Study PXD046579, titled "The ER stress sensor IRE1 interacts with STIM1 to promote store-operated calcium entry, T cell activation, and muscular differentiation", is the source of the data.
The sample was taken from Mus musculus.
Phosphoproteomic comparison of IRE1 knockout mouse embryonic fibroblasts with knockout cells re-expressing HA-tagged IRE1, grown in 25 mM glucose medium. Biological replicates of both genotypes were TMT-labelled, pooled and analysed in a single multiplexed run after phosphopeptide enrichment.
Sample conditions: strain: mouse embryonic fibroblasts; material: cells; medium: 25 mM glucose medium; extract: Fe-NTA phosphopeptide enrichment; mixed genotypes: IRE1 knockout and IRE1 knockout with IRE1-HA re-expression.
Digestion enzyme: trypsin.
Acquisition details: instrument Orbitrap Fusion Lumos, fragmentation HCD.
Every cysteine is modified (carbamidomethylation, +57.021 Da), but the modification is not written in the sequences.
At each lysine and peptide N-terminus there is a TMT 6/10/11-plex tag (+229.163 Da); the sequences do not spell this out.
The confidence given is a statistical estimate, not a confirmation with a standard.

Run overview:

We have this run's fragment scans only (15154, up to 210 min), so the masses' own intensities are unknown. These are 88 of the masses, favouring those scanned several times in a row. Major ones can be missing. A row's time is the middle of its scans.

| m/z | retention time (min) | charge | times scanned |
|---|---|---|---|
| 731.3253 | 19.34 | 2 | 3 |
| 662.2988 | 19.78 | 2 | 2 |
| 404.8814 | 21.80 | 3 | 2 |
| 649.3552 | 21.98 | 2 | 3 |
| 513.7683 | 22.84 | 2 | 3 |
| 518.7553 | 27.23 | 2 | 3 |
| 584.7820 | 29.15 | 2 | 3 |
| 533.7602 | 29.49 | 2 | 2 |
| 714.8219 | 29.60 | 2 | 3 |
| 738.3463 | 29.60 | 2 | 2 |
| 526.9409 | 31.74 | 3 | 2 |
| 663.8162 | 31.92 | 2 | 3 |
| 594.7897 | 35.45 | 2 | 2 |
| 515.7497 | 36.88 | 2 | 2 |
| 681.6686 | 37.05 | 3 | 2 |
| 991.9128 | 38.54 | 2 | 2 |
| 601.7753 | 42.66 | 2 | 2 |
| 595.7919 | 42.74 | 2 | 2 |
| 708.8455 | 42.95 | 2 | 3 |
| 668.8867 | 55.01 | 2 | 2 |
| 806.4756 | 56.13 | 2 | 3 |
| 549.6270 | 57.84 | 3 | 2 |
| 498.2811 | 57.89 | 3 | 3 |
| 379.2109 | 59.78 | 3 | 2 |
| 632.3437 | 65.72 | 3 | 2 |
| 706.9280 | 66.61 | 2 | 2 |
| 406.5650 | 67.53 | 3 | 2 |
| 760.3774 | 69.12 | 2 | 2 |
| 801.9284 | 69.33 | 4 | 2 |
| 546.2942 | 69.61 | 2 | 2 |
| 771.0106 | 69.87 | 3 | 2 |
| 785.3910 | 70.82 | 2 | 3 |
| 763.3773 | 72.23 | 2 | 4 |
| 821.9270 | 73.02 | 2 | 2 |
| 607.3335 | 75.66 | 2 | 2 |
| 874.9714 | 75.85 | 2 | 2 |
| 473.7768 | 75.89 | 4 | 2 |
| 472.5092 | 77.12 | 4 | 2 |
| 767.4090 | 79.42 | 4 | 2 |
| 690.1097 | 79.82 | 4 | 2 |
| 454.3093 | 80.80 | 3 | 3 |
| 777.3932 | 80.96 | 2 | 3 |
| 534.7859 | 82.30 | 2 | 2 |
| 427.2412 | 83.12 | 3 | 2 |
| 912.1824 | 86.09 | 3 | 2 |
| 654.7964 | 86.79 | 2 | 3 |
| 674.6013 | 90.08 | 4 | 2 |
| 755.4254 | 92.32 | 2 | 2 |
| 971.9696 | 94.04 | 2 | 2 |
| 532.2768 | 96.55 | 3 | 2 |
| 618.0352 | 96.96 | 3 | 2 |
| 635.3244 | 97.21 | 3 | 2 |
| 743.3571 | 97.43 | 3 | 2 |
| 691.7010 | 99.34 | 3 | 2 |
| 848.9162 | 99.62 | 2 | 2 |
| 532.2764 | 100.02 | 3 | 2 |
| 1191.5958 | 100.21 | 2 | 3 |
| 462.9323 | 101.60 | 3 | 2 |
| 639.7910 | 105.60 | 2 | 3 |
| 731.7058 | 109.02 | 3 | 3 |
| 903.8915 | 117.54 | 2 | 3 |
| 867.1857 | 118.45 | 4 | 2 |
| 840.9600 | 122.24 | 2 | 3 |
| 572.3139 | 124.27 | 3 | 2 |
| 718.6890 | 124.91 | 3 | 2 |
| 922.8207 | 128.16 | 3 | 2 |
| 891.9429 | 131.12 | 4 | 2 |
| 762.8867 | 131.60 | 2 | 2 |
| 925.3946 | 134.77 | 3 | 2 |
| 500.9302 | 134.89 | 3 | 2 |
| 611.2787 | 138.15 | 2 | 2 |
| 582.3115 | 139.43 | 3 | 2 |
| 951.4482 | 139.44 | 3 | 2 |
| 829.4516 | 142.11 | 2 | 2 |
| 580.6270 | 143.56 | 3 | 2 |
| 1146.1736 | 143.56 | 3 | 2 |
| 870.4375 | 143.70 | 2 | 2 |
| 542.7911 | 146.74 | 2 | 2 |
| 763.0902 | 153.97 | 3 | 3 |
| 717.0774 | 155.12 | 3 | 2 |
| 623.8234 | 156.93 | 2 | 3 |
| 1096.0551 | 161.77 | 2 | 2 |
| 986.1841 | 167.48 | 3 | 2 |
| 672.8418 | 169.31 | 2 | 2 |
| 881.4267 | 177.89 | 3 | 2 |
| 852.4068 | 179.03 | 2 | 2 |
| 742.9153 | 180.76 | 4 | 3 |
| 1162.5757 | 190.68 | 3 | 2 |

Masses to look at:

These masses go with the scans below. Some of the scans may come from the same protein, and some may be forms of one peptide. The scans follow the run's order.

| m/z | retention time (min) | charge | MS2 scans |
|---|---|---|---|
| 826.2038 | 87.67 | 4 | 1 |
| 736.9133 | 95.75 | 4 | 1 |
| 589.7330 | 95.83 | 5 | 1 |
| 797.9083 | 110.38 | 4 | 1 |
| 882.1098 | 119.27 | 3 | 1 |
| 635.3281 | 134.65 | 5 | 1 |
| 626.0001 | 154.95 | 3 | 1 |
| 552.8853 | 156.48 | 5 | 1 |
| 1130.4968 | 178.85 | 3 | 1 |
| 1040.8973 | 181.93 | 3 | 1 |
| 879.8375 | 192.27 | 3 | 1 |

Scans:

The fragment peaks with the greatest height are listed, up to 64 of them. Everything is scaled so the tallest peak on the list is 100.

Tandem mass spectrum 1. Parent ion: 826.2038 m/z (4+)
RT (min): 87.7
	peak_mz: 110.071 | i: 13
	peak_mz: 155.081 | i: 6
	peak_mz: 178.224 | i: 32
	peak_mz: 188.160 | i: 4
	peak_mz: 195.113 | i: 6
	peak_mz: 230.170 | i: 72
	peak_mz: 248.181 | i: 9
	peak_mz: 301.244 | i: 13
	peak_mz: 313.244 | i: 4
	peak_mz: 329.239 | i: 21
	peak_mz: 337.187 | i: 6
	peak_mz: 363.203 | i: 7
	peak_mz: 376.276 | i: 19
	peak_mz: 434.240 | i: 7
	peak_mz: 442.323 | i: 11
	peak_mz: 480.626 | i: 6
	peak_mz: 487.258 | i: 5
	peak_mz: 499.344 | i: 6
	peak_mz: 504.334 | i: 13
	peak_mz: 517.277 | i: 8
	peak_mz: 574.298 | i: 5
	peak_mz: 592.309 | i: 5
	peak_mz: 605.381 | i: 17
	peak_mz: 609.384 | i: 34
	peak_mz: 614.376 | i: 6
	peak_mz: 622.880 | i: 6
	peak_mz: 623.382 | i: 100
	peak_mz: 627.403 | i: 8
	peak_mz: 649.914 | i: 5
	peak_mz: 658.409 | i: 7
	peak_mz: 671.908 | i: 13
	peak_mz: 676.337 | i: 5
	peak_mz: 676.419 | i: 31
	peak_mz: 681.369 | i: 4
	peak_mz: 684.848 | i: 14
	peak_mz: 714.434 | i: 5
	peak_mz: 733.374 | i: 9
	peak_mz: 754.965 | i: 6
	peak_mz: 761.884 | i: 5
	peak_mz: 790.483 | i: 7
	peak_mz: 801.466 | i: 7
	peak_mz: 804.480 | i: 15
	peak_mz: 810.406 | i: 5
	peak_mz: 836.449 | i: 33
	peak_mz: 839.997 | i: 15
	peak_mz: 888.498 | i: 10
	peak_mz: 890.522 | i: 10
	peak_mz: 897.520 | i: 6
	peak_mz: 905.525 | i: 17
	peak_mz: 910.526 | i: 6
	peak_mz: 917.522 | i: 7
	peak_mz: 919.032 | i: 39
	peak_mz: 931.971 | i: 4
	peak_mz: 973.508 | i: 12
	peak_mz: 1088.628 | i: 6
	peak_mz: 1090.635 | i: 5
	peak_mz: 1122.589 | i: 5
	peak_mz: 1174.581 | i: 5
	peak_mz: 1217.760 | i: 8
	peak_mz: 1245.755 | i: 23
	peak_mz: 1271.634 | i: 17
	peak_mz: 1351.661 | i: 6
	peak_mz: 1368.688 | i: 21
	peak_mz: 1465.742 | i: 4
Shortlist:
1. VLGQSSSKPPPAATGPPPSNHCATQK [99%]
From: Activity-dependent neuroprotector homeobox protein (Adnp, Q9Z103)
Marked peaks:
376.28,y1
504.33,y2
605.38,y3
676.42,y4
836.45,y5
973.51,y6
487.26,y6^2
1174.58,y8
1271.63,y9
1368.69,y10
684.85,y10^2
1465.74,y11
733.37,y11^2
761.88,y12^2
931.97,y16^2
329.24,b1
442.32,b2
499.34,b3
627.40,b4
714.43,b5
801.47,b6
888.50,b7
1245.76,b8
623.38,b8^2
671.91,b9^2
804.48,b12^2
840.00,b13^2
890.52,b14^2
919.03,b15^2
658.41,y4-H2O
1351.66,y10-NH3
676.34,y10-NH3^2
614.38,b8-H2O^2
910.53,b15-NH3^2
301.24,a1
1217.76,a8
155.08,int. GP
195.11,int. PP
337.19,int. PPAA
363.20,int. PPPA
434.24,int. PPPAA
110.07,Imm-H
230.17,cleaved tag

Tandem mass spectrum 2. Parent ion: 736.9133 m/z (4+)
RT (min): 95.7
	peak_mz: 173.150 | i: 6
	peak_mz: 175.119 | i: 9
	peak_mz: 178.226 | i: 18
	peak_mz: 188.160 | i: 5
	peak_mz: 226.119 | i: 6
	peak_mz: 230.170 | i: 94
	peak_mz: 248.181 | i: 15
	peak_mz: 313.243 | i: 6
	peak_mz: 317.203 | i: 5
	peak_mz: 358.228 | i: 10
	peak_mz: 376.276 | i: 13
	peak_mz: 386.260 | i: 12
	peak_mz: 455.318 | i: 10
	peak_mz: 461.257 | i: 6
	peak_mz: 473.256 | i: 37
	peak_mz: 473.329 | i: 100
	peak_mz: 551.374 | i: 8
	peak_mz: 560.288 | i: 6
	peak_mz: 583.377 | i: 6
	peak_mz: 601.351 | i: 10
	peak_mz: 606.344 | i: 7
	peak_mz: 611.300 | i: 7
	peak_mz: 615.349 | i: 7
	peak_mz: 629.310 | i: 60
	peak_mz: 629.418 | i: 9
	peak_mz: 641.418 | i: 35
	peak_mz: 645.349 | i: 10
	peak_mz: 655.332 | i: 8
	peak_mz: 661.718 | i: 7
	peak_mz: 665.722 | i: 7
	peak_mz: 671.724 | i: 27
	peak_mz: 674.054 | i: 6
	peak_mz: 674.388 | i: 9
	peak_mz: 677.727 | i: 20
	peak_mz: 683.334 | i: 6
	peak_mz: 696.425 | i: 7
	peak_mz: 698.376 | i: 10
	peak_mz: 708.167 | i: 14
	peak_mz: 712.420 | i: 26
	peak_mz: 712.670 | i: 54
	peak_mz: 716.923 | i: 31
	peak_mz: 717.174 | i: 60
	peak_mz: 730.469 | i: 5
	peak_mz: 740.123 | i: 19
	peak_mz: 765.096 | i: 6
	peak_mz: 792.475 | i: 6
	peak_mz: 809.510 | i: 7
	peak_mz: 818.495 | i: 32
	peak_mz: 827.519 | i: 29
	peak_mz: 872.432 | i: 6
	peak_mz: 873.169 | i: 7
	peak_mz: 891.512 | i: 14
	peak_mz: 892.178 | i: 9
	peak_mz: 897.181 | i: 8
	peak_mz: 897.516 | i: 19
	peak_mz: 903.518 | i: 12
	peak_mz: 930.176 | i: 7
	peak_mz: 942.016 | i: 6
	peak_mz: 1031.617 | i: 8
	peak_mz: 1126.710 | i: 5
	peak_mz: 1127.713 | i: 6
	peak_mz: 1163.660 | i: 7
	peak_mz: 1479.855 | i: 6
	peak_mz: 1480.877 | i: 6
Shortlist:
1. QDSS[Phospho]PQKPQEPKPTGVPK [98%]
From: Nicotinamide/nicotinic acid mononucleotide adenylyltransferase 1 (Nmnat1, Q9EPA7)
Marked peaks:
376.28,y1
473.33,y2
629.42,y4
730.47,y5
827.52,y6
641.42,y8^2
818.50,y11^2
740.12,y14^3
358.23,b1
473.26,b2
560.29,b3
655.33,b7^2
455.32,y2-H2O
809.51,y6-H2O
629.31,b4-H3PO4
606.34,b7-H3PO4^2
712.42,precursor-H3PO4^4
583.38,int. PQK
230.17,cleaved tag
712.67,precursor-H3PO4^4 iso1

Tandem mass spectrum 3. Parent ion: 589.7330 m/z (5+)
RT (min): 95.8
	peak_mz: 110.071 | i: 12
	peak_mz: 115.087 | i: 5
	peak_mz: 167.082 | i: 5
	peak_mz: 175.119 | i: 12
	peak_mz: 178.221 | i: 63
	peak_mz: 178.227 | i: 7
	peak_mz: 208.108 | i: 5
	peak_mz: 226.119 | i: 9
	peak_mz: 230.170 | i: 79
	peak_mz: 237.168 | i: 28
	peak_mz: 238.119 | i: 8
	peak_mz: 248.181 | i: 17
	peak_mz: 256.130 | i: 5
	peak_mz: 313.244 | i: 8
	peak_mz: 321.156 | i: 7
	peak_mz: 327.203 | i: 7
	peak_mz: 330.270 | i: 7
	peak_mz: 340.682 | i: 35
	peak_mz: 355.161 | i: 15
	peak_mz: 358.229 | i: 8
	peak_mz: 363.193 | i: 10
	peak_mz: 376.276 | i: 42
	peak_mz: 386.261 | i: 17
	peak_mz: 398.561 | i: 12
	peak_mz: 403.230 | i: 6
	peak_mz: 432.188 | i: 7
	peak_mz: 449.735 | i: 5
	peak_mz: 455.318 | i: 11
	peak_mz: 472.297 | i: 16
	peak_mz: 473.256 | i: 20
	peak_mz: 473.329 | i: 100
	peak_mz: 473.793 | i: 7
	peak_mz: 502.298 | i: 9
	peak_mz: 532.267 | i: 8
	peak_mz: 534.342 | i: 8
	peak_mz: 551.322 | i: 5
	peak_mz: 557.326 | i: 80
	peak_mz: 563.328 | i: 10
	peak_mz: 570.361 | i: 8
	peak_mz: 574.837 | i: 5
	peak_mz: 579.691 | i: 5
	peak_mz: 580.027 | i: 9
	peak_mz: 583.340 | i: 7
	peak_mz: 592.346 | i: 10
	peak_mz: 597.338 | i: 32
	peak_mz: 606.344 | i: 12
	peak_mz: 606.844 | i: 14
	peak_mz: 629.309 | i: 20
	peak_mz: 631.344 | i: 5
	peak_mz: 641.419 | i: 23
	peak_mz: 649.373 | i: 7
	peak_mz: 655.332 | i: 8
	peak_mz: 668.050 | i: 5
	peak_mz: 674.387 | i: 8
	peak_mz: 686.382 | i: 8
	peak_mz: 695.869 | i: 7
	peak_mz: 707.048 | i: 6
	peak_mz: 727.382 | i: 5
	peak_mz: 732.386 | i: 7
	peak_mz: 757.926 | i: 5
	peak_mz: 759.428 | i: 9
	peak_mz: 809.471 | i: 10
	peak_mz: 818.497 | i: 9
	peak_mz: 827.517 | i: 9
Same neutral mass as scan 2, in a different charge state and at about the same time. The peaks in common include scan 2's b1, b2, b7^2, y1, y2, y6, y8^2 and y11^2.
Shortlist:
1. QDSS[Phospho]PQKPQEPKPTGVPK [70%]
2. QDS[Phospho]SPQKPQEPKPTGVPK [20%]
From: Nicotinamide/nicotinic acid mononucleotide adenylyltransferase 1 (Nmnat1, Q9EPA7)
Marked peaks (top candidate):
376.28,y1
473.33,y2
237.17,y2^2
827.52,y6
641.42,y8^2
818.50,y11^2
358.23,b1
473.26,b2
655.33,b7^2
455.32,y2-H2O
629.31,b4-H3PO4
606.34,b7-H3PO4^2
238.12,int. PTG-H2O
256.13,int. PTG
355.16,int. PQE
809.47,int. PQEPK
230.17,cleaved tag
606.84,b7-H3PO4^2 iso1

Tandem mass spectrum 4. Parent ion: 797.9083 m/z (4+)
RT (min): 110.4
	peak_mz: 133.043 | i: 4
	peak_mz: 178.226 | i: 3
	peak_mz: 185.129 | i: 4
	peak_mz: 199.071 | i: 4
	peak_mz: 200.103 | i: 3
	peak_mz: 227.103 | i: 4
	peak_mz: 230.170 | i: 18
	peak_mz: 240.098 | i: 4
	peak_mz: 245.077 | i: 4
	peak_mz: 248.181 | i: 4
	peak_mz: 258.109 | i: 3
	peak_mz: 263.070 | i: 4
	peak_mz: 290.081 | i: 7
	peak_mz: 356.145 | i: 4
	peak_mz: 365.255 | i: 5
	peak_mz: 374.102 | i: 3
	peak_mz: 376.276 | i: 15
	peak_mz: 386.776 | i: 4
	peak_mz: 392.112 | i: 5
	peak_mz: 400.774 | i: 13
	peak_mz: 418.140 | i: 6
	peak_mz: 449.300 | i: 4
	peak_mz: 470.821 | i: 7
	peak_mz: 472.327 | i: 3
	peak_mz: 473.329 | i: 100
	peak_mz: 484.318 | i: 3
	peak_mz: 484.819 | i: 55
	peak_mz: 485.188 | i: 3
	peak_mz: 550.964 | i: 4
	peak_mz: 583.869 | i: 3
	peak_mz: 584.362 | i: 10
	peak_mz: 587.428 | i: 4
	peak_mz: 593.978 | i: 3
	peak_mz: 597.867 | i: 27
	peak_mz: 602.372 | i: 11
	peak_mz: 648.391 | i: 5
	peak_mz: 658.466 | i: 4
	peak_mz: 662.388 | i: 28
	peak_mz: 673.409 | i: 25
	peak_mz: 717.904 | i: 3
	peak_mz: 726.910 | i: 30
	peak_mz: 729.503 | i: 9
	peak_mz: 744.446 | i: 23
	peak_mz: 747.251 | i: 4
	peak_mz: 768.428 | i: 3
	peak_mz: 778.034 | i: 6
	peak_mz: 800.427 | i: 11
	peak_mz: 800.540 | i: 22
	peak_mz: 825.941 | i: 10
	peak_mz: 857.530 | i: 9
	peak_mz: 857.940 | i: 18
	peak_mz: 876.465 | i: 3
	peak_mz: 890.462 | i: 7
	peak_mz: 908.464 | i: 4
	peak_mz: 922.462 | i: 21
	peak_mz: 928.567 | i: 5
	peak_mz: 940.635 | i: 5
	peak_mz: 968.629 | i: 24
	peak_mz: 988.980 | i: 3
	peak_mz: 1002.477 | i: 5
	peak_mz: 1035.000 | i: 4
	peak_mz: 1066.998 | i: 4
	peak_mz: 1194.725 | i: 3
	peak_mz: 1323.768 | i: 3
Shortlist:
1. KAAAPAPEEEM[Oxidation]DECEQALAAEPK [99%]
From: Elongation factor 1-gamma (Eef1g, Q9D8N0)
Marked peaks:
376.28,y1
473.33,y2
602.37,y3
673.41,y4
744.45,y5
857.53,y6
928.57,y7
587.43,b1
658.47,b2
729.50,b3
365.26,b3^2
800.54,b4
400.77,b4^2
449.30,b5^2
968.63,b6
484.82,b6^2
1194.73,b8
597.87,b8^2
1323.77,b9
662.39,b9^2
726.91,b10^2
800.43,b11^2
857.94,b12^2
922.46,b13^2
1002.48,b14^2
1067.00,b15^2
584.36,y3-H2O
717.90,b10-H2O^2
940.64,a6
185.13,int. AL
200.10,int. QA
227.10,int. PE
240.10,int. EQ-H2O
245.08,int. DE
258.11,int. EQ
263.07,int. M[Oxidation]D
290.08,int. EC
356.15,int. PEE
374.10,int. EM[Oxidation]D-H2O
392.11,int. EM[Oxidation]D
418.14,int. CEQ
485.19,int. PEEE
747.25,int. PEEEM[Oxidation]D
133.04,Imm-C(cam)
230.17,cleaved tag

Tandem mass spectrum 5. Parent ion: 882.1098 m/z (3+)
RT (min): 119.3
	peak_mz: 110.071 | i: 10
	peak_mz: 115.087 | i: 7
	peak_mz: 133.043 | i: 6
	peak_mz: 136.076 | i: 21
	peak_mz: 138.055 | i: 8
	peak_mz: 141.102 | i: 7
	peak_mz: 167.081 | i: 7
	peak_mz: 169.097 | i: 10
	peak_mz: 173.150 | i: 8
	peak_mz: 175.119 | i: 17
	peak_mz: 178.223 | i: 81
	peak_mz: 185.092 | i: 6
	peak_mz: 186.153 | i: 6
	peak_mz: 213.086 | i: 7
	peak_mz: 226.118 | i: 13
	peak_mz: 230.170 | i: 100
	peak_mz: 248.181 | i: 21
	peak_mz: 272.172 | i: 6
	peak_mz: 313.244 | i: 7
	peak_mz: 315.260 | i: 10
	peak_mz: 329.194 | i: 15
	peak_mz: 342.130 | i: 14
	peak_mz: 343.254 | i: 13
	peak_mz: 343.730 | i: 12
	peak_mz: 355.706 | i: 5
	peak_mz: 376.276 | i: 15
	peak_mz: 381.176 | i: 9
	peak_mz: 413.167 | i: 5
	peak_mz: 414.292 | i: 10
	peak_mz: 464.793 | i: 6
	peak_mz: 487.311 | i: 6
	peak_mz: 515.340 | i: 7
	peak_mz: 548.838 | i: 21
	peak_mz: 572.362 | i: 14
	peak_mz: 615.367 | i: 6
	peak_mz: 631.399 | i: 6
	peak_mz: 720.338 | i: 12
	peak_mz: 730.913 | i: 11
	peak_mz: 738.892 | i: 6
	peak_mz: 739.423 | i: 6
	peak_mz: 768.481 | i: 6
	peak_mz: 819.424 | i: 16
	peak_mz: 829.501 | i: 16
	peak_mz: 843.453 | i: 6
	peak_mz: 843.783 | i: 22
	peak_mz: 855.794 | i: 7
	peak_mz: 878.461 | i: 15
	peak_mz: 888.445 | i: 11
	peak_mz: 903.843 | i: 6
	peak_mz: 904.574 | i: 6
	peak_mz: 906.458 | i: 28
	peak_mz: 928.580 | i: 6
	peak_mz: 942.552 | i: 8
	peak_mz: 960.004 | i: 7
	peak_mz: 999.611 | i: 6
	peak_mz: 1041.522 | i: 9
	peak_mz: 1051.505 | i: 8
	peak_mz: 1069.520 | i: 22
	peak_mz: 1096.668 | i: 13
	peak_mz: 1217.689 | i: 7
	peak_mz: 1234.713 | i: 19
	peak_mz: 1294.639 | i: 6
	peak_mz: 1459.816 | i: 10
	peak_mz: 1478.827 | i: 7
Shortlist:
1. LATGSCSYPQSS[Phospho]PALEKPGR [90%]
2. LATGSCSYPQS[Phospho]SPALEKPGR [5%]
From: Nicotinamide/nicotinic acid mononucleotide adenylyltransferase 1 (Nmnat1, Q9EPA7)
Marked peaks (top candidate):
175.12,y1
329.19,y3
343.73,y4^2
928.58,y6
464.79,y6^2
999.61,y7
1096.67,y8
548.84,y8^2
343.25,b1
414.29,b2
515.34,b3
572.36,b4
819.42,b6
906.46,b7
1069.52,b8
1294.64,b10
739.42,y12-H3PO4^2
888.45,b7-H2O
1051.51,b8-H2O
315.26,a1
878.46,a7
1041.52,a8
768.48,int. PALEK
133.04,Imm-C(cam)
136.08,Imm-Y
230.17,cleaved tag

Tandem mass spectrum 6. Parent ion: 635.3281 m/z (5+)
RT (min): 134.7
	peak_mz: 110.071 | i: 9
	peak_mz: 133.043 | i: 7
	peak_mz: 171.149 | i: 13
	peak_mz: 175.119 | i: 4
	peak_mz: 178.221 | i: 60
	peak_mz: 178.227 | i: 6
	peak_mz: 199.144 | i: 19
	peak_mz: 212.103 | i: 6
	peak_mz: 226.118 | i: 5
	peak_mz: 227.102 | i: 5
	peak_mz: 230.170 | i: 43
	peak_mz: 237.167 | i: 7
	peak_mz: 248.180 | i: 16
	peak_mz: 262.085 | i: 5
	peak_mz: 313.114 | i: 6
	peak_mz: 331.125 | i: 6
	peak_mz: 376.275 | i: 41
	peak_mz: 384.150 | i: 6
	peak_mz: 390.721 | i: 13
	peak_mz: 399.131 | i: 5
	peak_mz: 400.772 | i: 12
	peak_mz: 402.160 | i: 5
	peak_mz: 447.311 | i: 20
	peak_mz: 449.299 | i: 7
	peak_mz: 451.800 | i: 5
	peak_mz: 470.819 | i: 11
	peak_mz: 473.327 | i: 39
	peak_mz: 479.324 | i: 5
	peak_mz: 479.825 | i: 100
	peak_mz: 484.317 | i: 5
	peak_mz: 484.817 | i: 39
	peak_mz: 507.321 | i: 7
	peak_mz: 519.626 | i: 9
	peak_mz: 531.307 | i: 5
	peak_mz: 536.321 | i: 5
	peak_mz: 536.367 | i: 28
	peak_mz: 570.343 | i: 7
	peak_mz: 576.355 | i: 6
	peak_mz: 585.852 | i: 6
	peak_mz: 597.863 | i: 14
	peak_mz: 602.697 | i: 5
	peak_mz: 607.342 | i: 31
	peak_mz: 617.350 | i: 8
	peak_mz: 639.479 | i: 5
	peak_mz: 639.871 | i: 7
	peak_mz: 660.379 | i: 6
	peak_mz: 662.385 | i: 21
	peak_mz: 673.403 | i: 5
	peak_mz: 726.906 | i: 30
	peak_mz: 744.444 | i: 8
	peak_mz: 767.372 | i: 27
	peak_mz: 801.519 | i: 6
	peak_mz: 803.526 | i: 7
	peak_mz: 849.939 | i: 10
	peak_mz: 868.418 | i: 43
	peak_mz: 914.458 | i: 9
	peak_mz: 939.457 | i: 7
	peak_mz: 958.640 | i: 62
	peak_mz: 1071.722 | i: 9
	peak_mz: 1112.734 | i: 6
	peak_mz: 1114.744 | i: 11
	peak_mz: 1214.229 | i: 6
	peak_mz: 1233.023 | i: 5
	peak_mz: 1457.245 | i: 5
Relative to scan 4, the neutral mass is about 16.00 Da lighter. Recurring here: that scan's b6^2, b8^2, b9^2, b10^2, y1, y2, y4 and y5. Moved by the same mass, divided by the ion's charge: that scan's b12^2 to 849.94, b13^2 to 914.46.
Shortlist:
1. KAAAPAPEEEMDECEQALAAEPK [99%]
From: Elongation factor 1-gamma (Eef1g, Q9D8N0)
Marked peaks:
376.28,y1
473.33,y2
237.17,y2^2
673.40,y4
744.44,y5
400.77,b4^2
449.30,b5^2
484.82,b6^2
597.86,b8^2
662.39,b9^2
726.91,b10^2
849.94,b12^2
914.46,b13^2
133.04,Imm-C(cam)
230.17,cleaved tag

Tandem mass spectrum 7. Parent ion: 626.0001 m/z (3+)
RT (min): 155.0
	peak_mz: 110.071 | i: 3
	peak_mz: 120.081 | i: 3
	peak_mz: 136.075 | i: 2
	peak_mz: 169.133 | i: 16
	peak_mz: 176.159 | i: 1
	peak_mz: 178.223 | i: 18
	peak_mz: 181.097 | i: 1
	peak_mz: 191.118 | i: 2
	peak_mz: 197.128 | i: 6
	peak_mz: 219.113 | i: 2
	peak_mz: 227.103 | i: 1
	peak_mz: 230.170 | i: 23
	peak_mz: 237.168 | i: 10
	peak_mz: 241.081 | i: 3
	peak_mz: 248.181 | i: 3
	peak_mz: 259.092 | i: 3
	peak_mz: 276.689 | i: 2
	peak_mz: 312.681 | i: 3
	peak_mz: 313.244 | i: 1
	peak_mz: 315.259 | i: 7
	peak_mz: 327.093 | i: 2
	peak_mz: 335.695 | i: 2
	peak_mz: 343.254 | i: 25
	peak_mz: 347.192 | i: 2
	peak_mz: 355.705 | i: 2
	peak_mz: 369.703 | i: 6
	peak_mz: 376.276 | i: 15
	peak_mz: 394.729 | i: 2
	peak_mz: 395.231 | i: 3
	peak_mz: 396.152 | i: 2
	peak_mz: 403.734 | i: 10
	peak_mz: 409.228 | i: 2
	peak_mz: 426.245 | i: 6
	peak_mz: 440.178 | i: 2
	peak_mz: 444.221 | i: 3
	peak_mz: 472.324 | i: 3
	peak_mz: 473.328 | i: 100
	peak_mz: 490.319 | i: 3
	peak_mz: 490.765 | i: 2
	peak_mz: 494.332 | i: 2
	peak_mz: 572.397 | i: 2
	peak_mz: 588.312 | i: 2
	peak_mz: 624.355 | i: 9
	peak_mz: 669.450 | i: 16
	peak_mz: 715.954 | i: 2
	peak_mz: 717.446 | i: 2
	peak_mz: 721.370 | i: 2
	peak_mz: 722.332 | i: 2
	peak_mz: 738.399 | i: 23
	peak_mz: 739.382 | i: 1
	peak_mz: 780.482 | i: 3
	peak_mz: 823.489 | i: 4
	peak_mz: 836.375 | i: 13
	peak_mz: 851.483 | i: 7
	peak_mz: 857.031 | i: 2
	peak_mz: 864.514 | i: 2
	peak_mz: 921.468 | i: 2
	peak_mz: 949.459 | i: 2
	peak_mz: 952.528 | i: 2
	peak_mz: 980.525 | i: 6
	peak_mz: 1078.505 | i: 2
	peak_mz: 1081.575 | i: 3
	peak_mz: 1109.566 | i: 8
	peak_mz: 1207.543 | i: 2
Shortlist:
1. IPS[Phospho]DNLEEPVPK [99%]
From: Activity-dependent neuroprotector homeobox protein (Adnp, Q9Z103)
Marked peaks:
376.28,y1
473.33,y2
237.17,y2^2
572.40,y3
669.45,y4
343.25,b1
722.33,b4
836.38,b5
949.46,b6
1078.51,b7
1207.54,b8
780.48,y5-H2O
624.36,b4-H3PO4
738.40,b5-H3PO4
851.48,b6-H3PO4
980.53,b7-H3PO4
1109.57,b8-H3PO4
315.26,a1
921.47,a6
169.13,int. PV-CO
197.13,int. PV
227.10,int. EP
241.08,int. EE-H2O
259.09,int. EE
230.17,cleaved tag

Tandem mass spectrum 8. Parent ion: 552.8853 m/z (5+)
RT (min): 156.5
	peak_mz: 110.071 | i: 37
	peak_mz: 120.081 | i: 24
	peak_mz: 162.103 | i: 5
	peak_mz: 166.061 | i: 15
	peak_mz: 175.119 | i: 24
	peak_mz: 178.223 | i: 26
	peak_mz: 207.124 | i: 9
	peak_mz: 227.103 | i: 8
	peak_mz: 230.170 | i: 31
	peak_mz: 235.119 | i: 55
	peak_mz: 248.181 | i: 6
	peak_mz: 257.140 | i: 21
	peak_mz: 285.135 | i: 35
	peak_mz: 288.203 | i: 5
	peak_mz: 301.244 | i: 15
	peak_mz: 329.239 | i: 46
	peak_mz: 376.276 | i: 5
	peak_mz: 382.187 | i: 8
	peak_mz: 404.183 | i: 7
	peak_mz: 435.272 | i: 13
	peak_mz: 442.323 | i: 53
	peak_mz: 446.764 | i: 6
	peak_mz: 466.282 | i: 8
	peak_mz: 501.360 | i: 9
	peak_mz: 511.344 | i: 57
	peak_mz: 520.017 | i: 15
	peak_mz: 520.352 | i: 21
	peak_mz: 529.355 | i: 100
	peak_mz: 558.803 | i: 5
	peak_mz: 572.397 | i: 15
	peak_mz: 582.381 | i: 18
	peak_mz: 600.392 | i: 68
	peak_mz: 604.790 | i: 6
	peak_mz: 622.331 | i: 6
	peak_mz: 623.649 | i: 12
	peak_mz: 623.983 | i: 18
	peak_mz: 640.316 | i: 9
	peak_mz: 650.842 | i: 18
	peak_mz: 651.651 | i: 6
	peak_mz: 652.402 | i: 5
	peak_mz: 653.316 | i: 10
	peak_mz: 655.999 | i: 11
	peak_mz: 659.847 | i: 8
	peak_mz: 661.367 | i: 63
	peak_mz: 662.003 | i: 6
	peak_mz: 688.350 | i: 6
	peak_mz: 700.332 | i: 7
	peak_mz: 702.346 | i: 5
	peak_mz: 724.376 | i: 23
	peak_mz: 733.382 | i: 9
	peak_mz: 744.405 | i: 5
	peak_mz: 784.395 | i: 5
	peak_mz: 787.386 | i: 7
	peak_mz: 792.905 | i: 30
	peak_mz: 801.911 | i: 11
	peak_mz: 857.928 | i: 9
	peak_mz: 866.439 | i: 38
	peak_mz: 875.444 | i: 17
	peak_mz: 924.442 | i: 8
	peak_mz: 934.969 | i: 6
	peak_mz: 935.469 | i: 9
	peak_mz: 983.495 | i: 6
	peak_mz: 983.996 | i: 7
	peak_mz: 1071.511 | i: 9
Shortlist:
1. VLSAPPHFHFGQTNRT[Phospho]PEFLR [90%]
2. VLSAPPHFHFGQT[Phospho]NRTPEFLR [5%]
From: Elongation factor 1-gamma (Eef1g, Q9D8N0)
Marked peaks (top candidate):
175.12,y1
288.20,y2
435.27,y3
661.37,y5
329.24,b1
442.32,b2
529.36,b3
600.39,b4
466.28,b7^2
744.41,y6-H3PO4
622.33,y10-H3PO4^2
650.84,y11-H3PO4^2
724.38,y12-H3PO4^2
792.91,y13-H3PO4^2
866.44,y14-H3PO4^2
934.97,y15-H3PO4^2
983.50,y16-H3PO4^2
511.34,b3-H2O
582.38,b4-H2O
301.24,a1
501.36,a3
572.40,a4
207.12,int. PH-CO
227.10,int. PE
235.12,int. PH
257.14,int. HF-CO
285.14,int. HF
382.19,int. PHF
110.07,Imm-H
120.08,Imm-F
230.17,cleaved tag
935.47,y15-H3PO4^2 iso1
984.00,y16-H3PO4^2 iso1

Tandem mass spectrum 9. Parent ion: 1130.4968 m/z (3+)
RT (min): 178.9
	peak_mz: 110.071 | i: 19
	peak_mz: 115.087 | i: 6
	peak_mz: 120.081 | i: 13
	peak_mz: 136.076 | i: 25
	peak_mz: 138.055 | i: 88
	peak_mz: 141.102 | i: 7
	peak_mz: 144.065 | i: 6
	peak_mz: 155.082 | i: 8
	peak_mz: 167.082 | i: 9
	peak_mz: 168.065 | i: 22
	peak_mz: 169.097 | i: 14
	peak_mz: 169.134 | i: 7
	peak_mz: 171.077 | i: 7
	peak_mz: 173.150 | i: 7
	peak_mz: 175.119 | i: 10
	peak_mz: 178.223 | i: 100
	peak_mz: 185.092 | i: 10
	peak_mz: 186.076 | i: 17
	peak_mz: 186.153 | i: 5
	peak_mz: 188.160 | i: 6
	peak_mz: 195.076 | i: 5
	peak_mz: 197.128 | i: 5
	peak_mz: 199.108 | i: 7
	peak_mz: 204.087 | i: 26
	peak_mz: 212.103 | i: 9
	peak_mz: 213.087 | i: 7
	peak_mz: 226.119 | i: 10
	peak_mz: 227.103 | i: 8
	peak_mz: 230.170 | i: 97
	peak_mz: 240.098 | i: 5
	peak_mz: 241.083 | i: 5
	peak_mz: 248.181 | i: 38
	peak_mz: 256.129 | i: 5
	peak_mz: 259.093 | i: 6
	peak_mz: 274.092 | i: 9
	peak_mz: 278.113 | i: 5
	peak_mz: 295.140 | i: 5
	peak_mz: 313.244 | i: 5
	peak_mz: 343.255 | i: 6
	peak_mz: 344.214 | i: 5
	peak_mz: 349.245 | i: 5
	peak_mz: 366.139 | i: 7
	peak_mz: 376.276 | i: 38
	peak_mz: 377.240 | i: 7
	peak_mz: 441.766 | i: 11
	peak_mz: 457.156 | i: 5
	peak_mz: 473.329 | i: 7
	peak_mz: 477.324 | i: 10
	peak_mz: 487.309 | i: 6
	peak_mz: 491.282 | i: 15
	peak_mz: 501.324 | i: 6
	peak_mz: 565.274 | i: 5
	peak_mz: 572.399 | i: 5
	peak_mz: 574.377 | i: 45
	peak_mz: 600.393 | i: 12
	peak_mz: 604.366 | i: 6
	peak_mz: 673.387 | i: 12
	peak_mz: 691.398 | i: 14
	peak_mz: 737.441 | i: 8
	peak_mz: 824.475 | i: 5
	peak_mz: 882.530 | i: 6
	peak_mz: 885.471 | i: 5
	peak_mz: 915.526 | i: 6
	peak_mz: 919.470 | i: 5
Shortlist:
1. FNIS[Phospho]PDEDSSSYSSNSDFNYSYPTK [45%]
2. FNISPDEDSSSYSSNSDFNY[Phospho]SYPTK [10%]
3. FNISPDEDS[Phospho]SSYSSNSDFNYSYPTK [10%]
4. FNISPDEDSSSY[Phospho]SSNSDFNYSYPTK [5%]
From: Sodium-coupled neutral amino acid symporter 2 (Slc38a2, Q8CFE6), if the peptide is right
Marked peaks (top candidate):
376.28,y1
477.32,y2
574.38,y3
737.44,y4
824.48,y5
377.24,b1
491.28,b2
604.37,b3
673.39,b4-H3PO4
885.47,b6-H3PO4
349.25,a1
457.16,int. PDED
120.08,Imm-F
136.08,Imm-Y
230.17,cleaved tag

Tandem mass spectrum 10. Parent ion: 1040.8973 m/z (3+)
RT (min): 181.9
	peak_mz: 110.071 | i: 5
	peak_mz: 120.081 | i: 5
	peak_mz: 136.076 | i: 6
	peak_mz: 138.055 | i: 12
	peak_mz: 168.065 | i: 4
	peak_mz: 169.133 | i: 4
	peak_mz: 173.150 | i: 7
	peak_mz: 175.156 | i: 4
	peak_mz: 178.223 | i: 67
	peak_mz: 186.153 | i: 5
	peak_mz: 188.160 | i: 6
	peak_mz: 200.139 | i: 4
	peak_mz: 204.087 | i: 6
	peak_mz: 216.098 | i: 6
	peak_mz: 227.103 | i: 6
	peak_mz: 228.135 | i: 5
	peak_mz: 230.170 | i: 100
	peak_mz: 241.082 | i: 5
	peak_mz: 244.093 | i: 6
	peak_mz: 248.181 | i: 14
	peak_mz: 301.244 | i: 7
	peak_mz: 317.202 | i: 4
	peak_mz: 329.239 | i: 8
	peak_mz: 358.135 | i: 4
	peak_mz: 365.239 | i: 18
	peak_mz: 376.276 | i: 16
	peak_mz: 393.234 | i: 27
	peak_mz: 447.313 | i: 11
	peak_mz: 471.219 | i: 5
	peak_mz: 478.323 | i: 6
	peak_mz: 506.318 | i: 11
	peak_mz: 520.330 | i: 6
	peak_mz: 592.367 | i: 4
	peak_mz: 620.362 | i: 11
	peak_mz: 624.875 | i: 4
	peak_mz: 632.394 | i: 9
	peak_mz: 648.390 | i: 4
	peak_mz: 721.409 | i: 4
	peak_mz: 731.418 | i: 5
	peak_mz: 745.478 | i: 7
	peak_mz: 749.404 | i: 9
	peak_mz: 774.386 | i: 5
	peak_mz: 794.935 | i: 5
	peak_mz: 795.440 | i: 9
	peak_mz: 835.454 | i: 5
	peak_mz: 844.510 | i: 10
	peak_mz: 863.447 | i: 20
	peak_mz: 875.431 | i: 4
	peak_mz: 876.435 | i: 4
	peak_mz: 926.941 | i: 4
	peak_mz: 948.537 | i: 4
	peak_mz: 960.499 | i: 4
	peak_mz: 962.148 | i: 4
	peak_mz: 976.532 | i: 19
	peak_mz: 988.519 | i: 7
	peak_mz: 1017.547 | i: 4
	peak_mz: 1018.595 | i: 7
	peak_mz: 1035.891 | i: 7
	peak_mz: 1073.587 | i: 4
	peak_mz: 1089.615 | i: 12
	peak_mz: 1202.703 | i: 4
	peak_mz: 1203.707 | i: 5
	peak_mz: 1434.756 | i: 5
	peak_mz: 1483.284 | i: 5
Shortlist:
1. YINENLIINTDELGRDCLINAAK [99%]
From: T-complex protein 1 subunit alpha (Tcp1, P11983)
Marked peaks:
376.28,y1
447.31,y2
632.39,y4
745.48,y5
1018.60,y7
794.94,y12^2
393.23,b1
506.32,b2
620.36,b3
749.40,b4
863.45,b5
976.53,b6
1089.62,b7
1202.70,b8
721.41,y11-H2O^2
365.24,a1
478.32,a2
592.37,a3
835.45,a5
948.54,a6
358.14,int. NEN
471.22,int. INEN
136.08,Imm-Y
230.17,cleaved tag
795.44,y12^2 iso1
1203.71,b8 iso1

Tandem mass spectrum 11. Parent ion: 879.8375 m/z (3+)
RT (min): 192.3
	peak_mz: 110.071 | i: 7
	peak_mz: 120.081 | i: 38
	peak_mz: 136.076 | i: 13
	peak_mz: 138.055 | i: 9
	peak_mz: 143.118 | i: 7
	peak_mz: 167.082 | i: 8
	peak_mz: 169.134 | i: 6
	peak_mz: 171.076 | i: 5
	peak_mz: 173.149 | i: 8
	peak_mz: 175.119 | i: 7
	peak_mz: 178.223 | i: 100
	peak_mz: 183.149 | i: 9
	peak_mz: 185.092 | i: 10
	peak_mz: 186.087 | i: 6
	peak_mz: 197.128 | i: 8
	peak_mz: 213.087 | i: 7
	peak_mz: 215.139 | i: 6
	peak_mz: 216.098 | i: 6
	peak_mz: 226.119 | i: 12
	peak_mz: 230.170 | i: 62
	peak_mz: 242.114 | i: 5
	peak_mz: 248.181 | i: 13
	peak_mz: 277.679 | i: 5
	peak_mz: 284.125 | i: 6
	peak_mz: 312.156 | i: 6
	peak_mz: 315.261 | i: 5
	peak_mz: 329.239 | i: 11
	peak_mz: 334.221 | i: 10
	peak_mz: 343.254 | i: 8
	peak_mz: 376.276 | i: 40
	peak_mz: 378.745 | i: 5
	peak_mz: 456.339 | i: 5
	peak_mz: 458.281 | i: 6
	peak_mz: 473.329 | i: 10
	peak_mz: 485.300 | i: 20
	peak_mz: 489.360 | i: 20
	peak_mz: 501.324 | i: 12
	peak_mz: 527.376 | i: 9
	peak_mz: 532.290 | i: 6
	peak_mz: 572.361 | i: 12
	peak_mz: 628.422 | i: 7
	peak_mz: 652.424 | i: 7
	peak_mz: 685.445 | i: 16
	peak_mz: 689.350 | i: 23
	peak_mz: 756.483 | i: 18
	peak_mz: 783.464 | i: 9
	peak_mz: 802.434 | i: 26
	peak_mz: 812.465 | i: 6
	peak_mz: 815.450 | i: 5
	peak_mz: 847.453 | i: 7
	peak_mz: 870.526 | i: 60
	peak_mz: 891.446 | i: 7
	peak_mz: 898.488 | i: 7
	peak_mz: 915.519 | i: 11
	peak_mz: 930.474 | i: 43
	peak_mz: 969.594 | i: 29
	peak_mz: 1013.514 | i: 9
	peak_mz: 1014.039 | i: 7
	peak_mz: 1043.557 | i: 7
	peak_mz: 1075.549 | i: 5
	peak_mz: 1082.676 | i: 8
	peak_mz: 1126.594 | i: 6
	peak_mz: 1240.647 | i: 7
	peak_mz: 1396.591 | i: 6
Shortlist:
1. ILATGANVILTTGGIDDMYLK [99%]
From: T-complex protein 1 subunit alpha (Tcp1, P11983)
Marked peaks:
376.28,y1
489.36,y2
652.42,y3
783.46,y4
898.49,y5
1013.51,y6
1126.59,y7
1240.65,y9
343.25,b1
456.34,b2
527.38,b3
628.42,b4
685.45,b5
756.48,b6
870.53,b7
969.59,b8
1082.68,b9
315.26,a1
216.10,int. TGG
136.08,Imm-Y
230.17,cleaved tag

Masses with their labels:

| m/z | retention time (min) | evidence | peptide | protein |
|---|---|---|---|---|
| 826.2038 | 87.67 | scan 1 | VLGQSSSKPPPAATGPPPSNHCATQK | Adnp |
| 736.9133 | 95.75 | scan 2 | QDSS[Phospho]PQKPQEPKPTGVPK | Nmnat1 |
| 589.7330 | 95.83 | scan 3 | QDSS[Phospho]PQKPQEPKPTGVPK (site uncertain) | Nmnat1 |
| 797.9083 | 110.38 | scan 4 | KAAAPAPEEEM[Oxidation]DECEQALAAEPK | Eef1g |
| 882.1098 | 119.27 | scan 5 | LATGSCSYPQSS[Phospho]PALEKPGR (site uncertain) | Nmnat1 |
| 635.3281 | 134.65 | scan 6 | KAAAPAPEEEMDECEQALAAEPK | Eef1g |
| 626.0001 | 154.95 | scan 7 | IPS[Phospho]DNLEEPVPK | Adnp |
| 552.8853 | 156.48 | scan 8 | VLSAPPHFHFGQTNRT[Phospho]PEFLR (site uncertain) | Eef1g |
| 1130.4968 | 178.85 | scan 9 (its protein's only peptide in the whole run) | FNIS[Phospho]PDEDSSSYSSNSDFNYSYPTK (only a guess) | Slc38a2, if the peptide is right (rests on one peptide) |
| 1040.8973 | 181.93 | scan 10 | YINENLIINTDELGRDCLINAAK | Tcp1 |
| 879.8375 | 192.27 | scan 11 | ILATGANVILTTGGIDDMYLK | Tcp1 |

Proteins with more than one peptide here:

- Scans 1 and 7: 2 peptides of Activity-dependent neuroprotector homeobox protein (Adnp, Q9Z103). These scans cover residues 419-444 and 902-913 of its 1108 residues.
- Scans 2, 3 and 5: 2 peptides of Nicotinamide/nicotinic acid mononucleotide adenylyltransferase 1 (Nmnat1, Q9EPA7). These scans cover residues 106-125 and 134-151 of its 285 residues.
- Scans 4, 6 and 8: 2 peptides of Elongation factor 1-gamma (Eef1g, Q9D8N0). These scans cover residues 31-51 and 253-275 of its 437 residues.
- Scans 10 and 11: 2 peptides of T-complex protein 1 subunit alpha (Tcp1, P11983). These scans cover residues 131-153 and 278-298 of its 556 residues.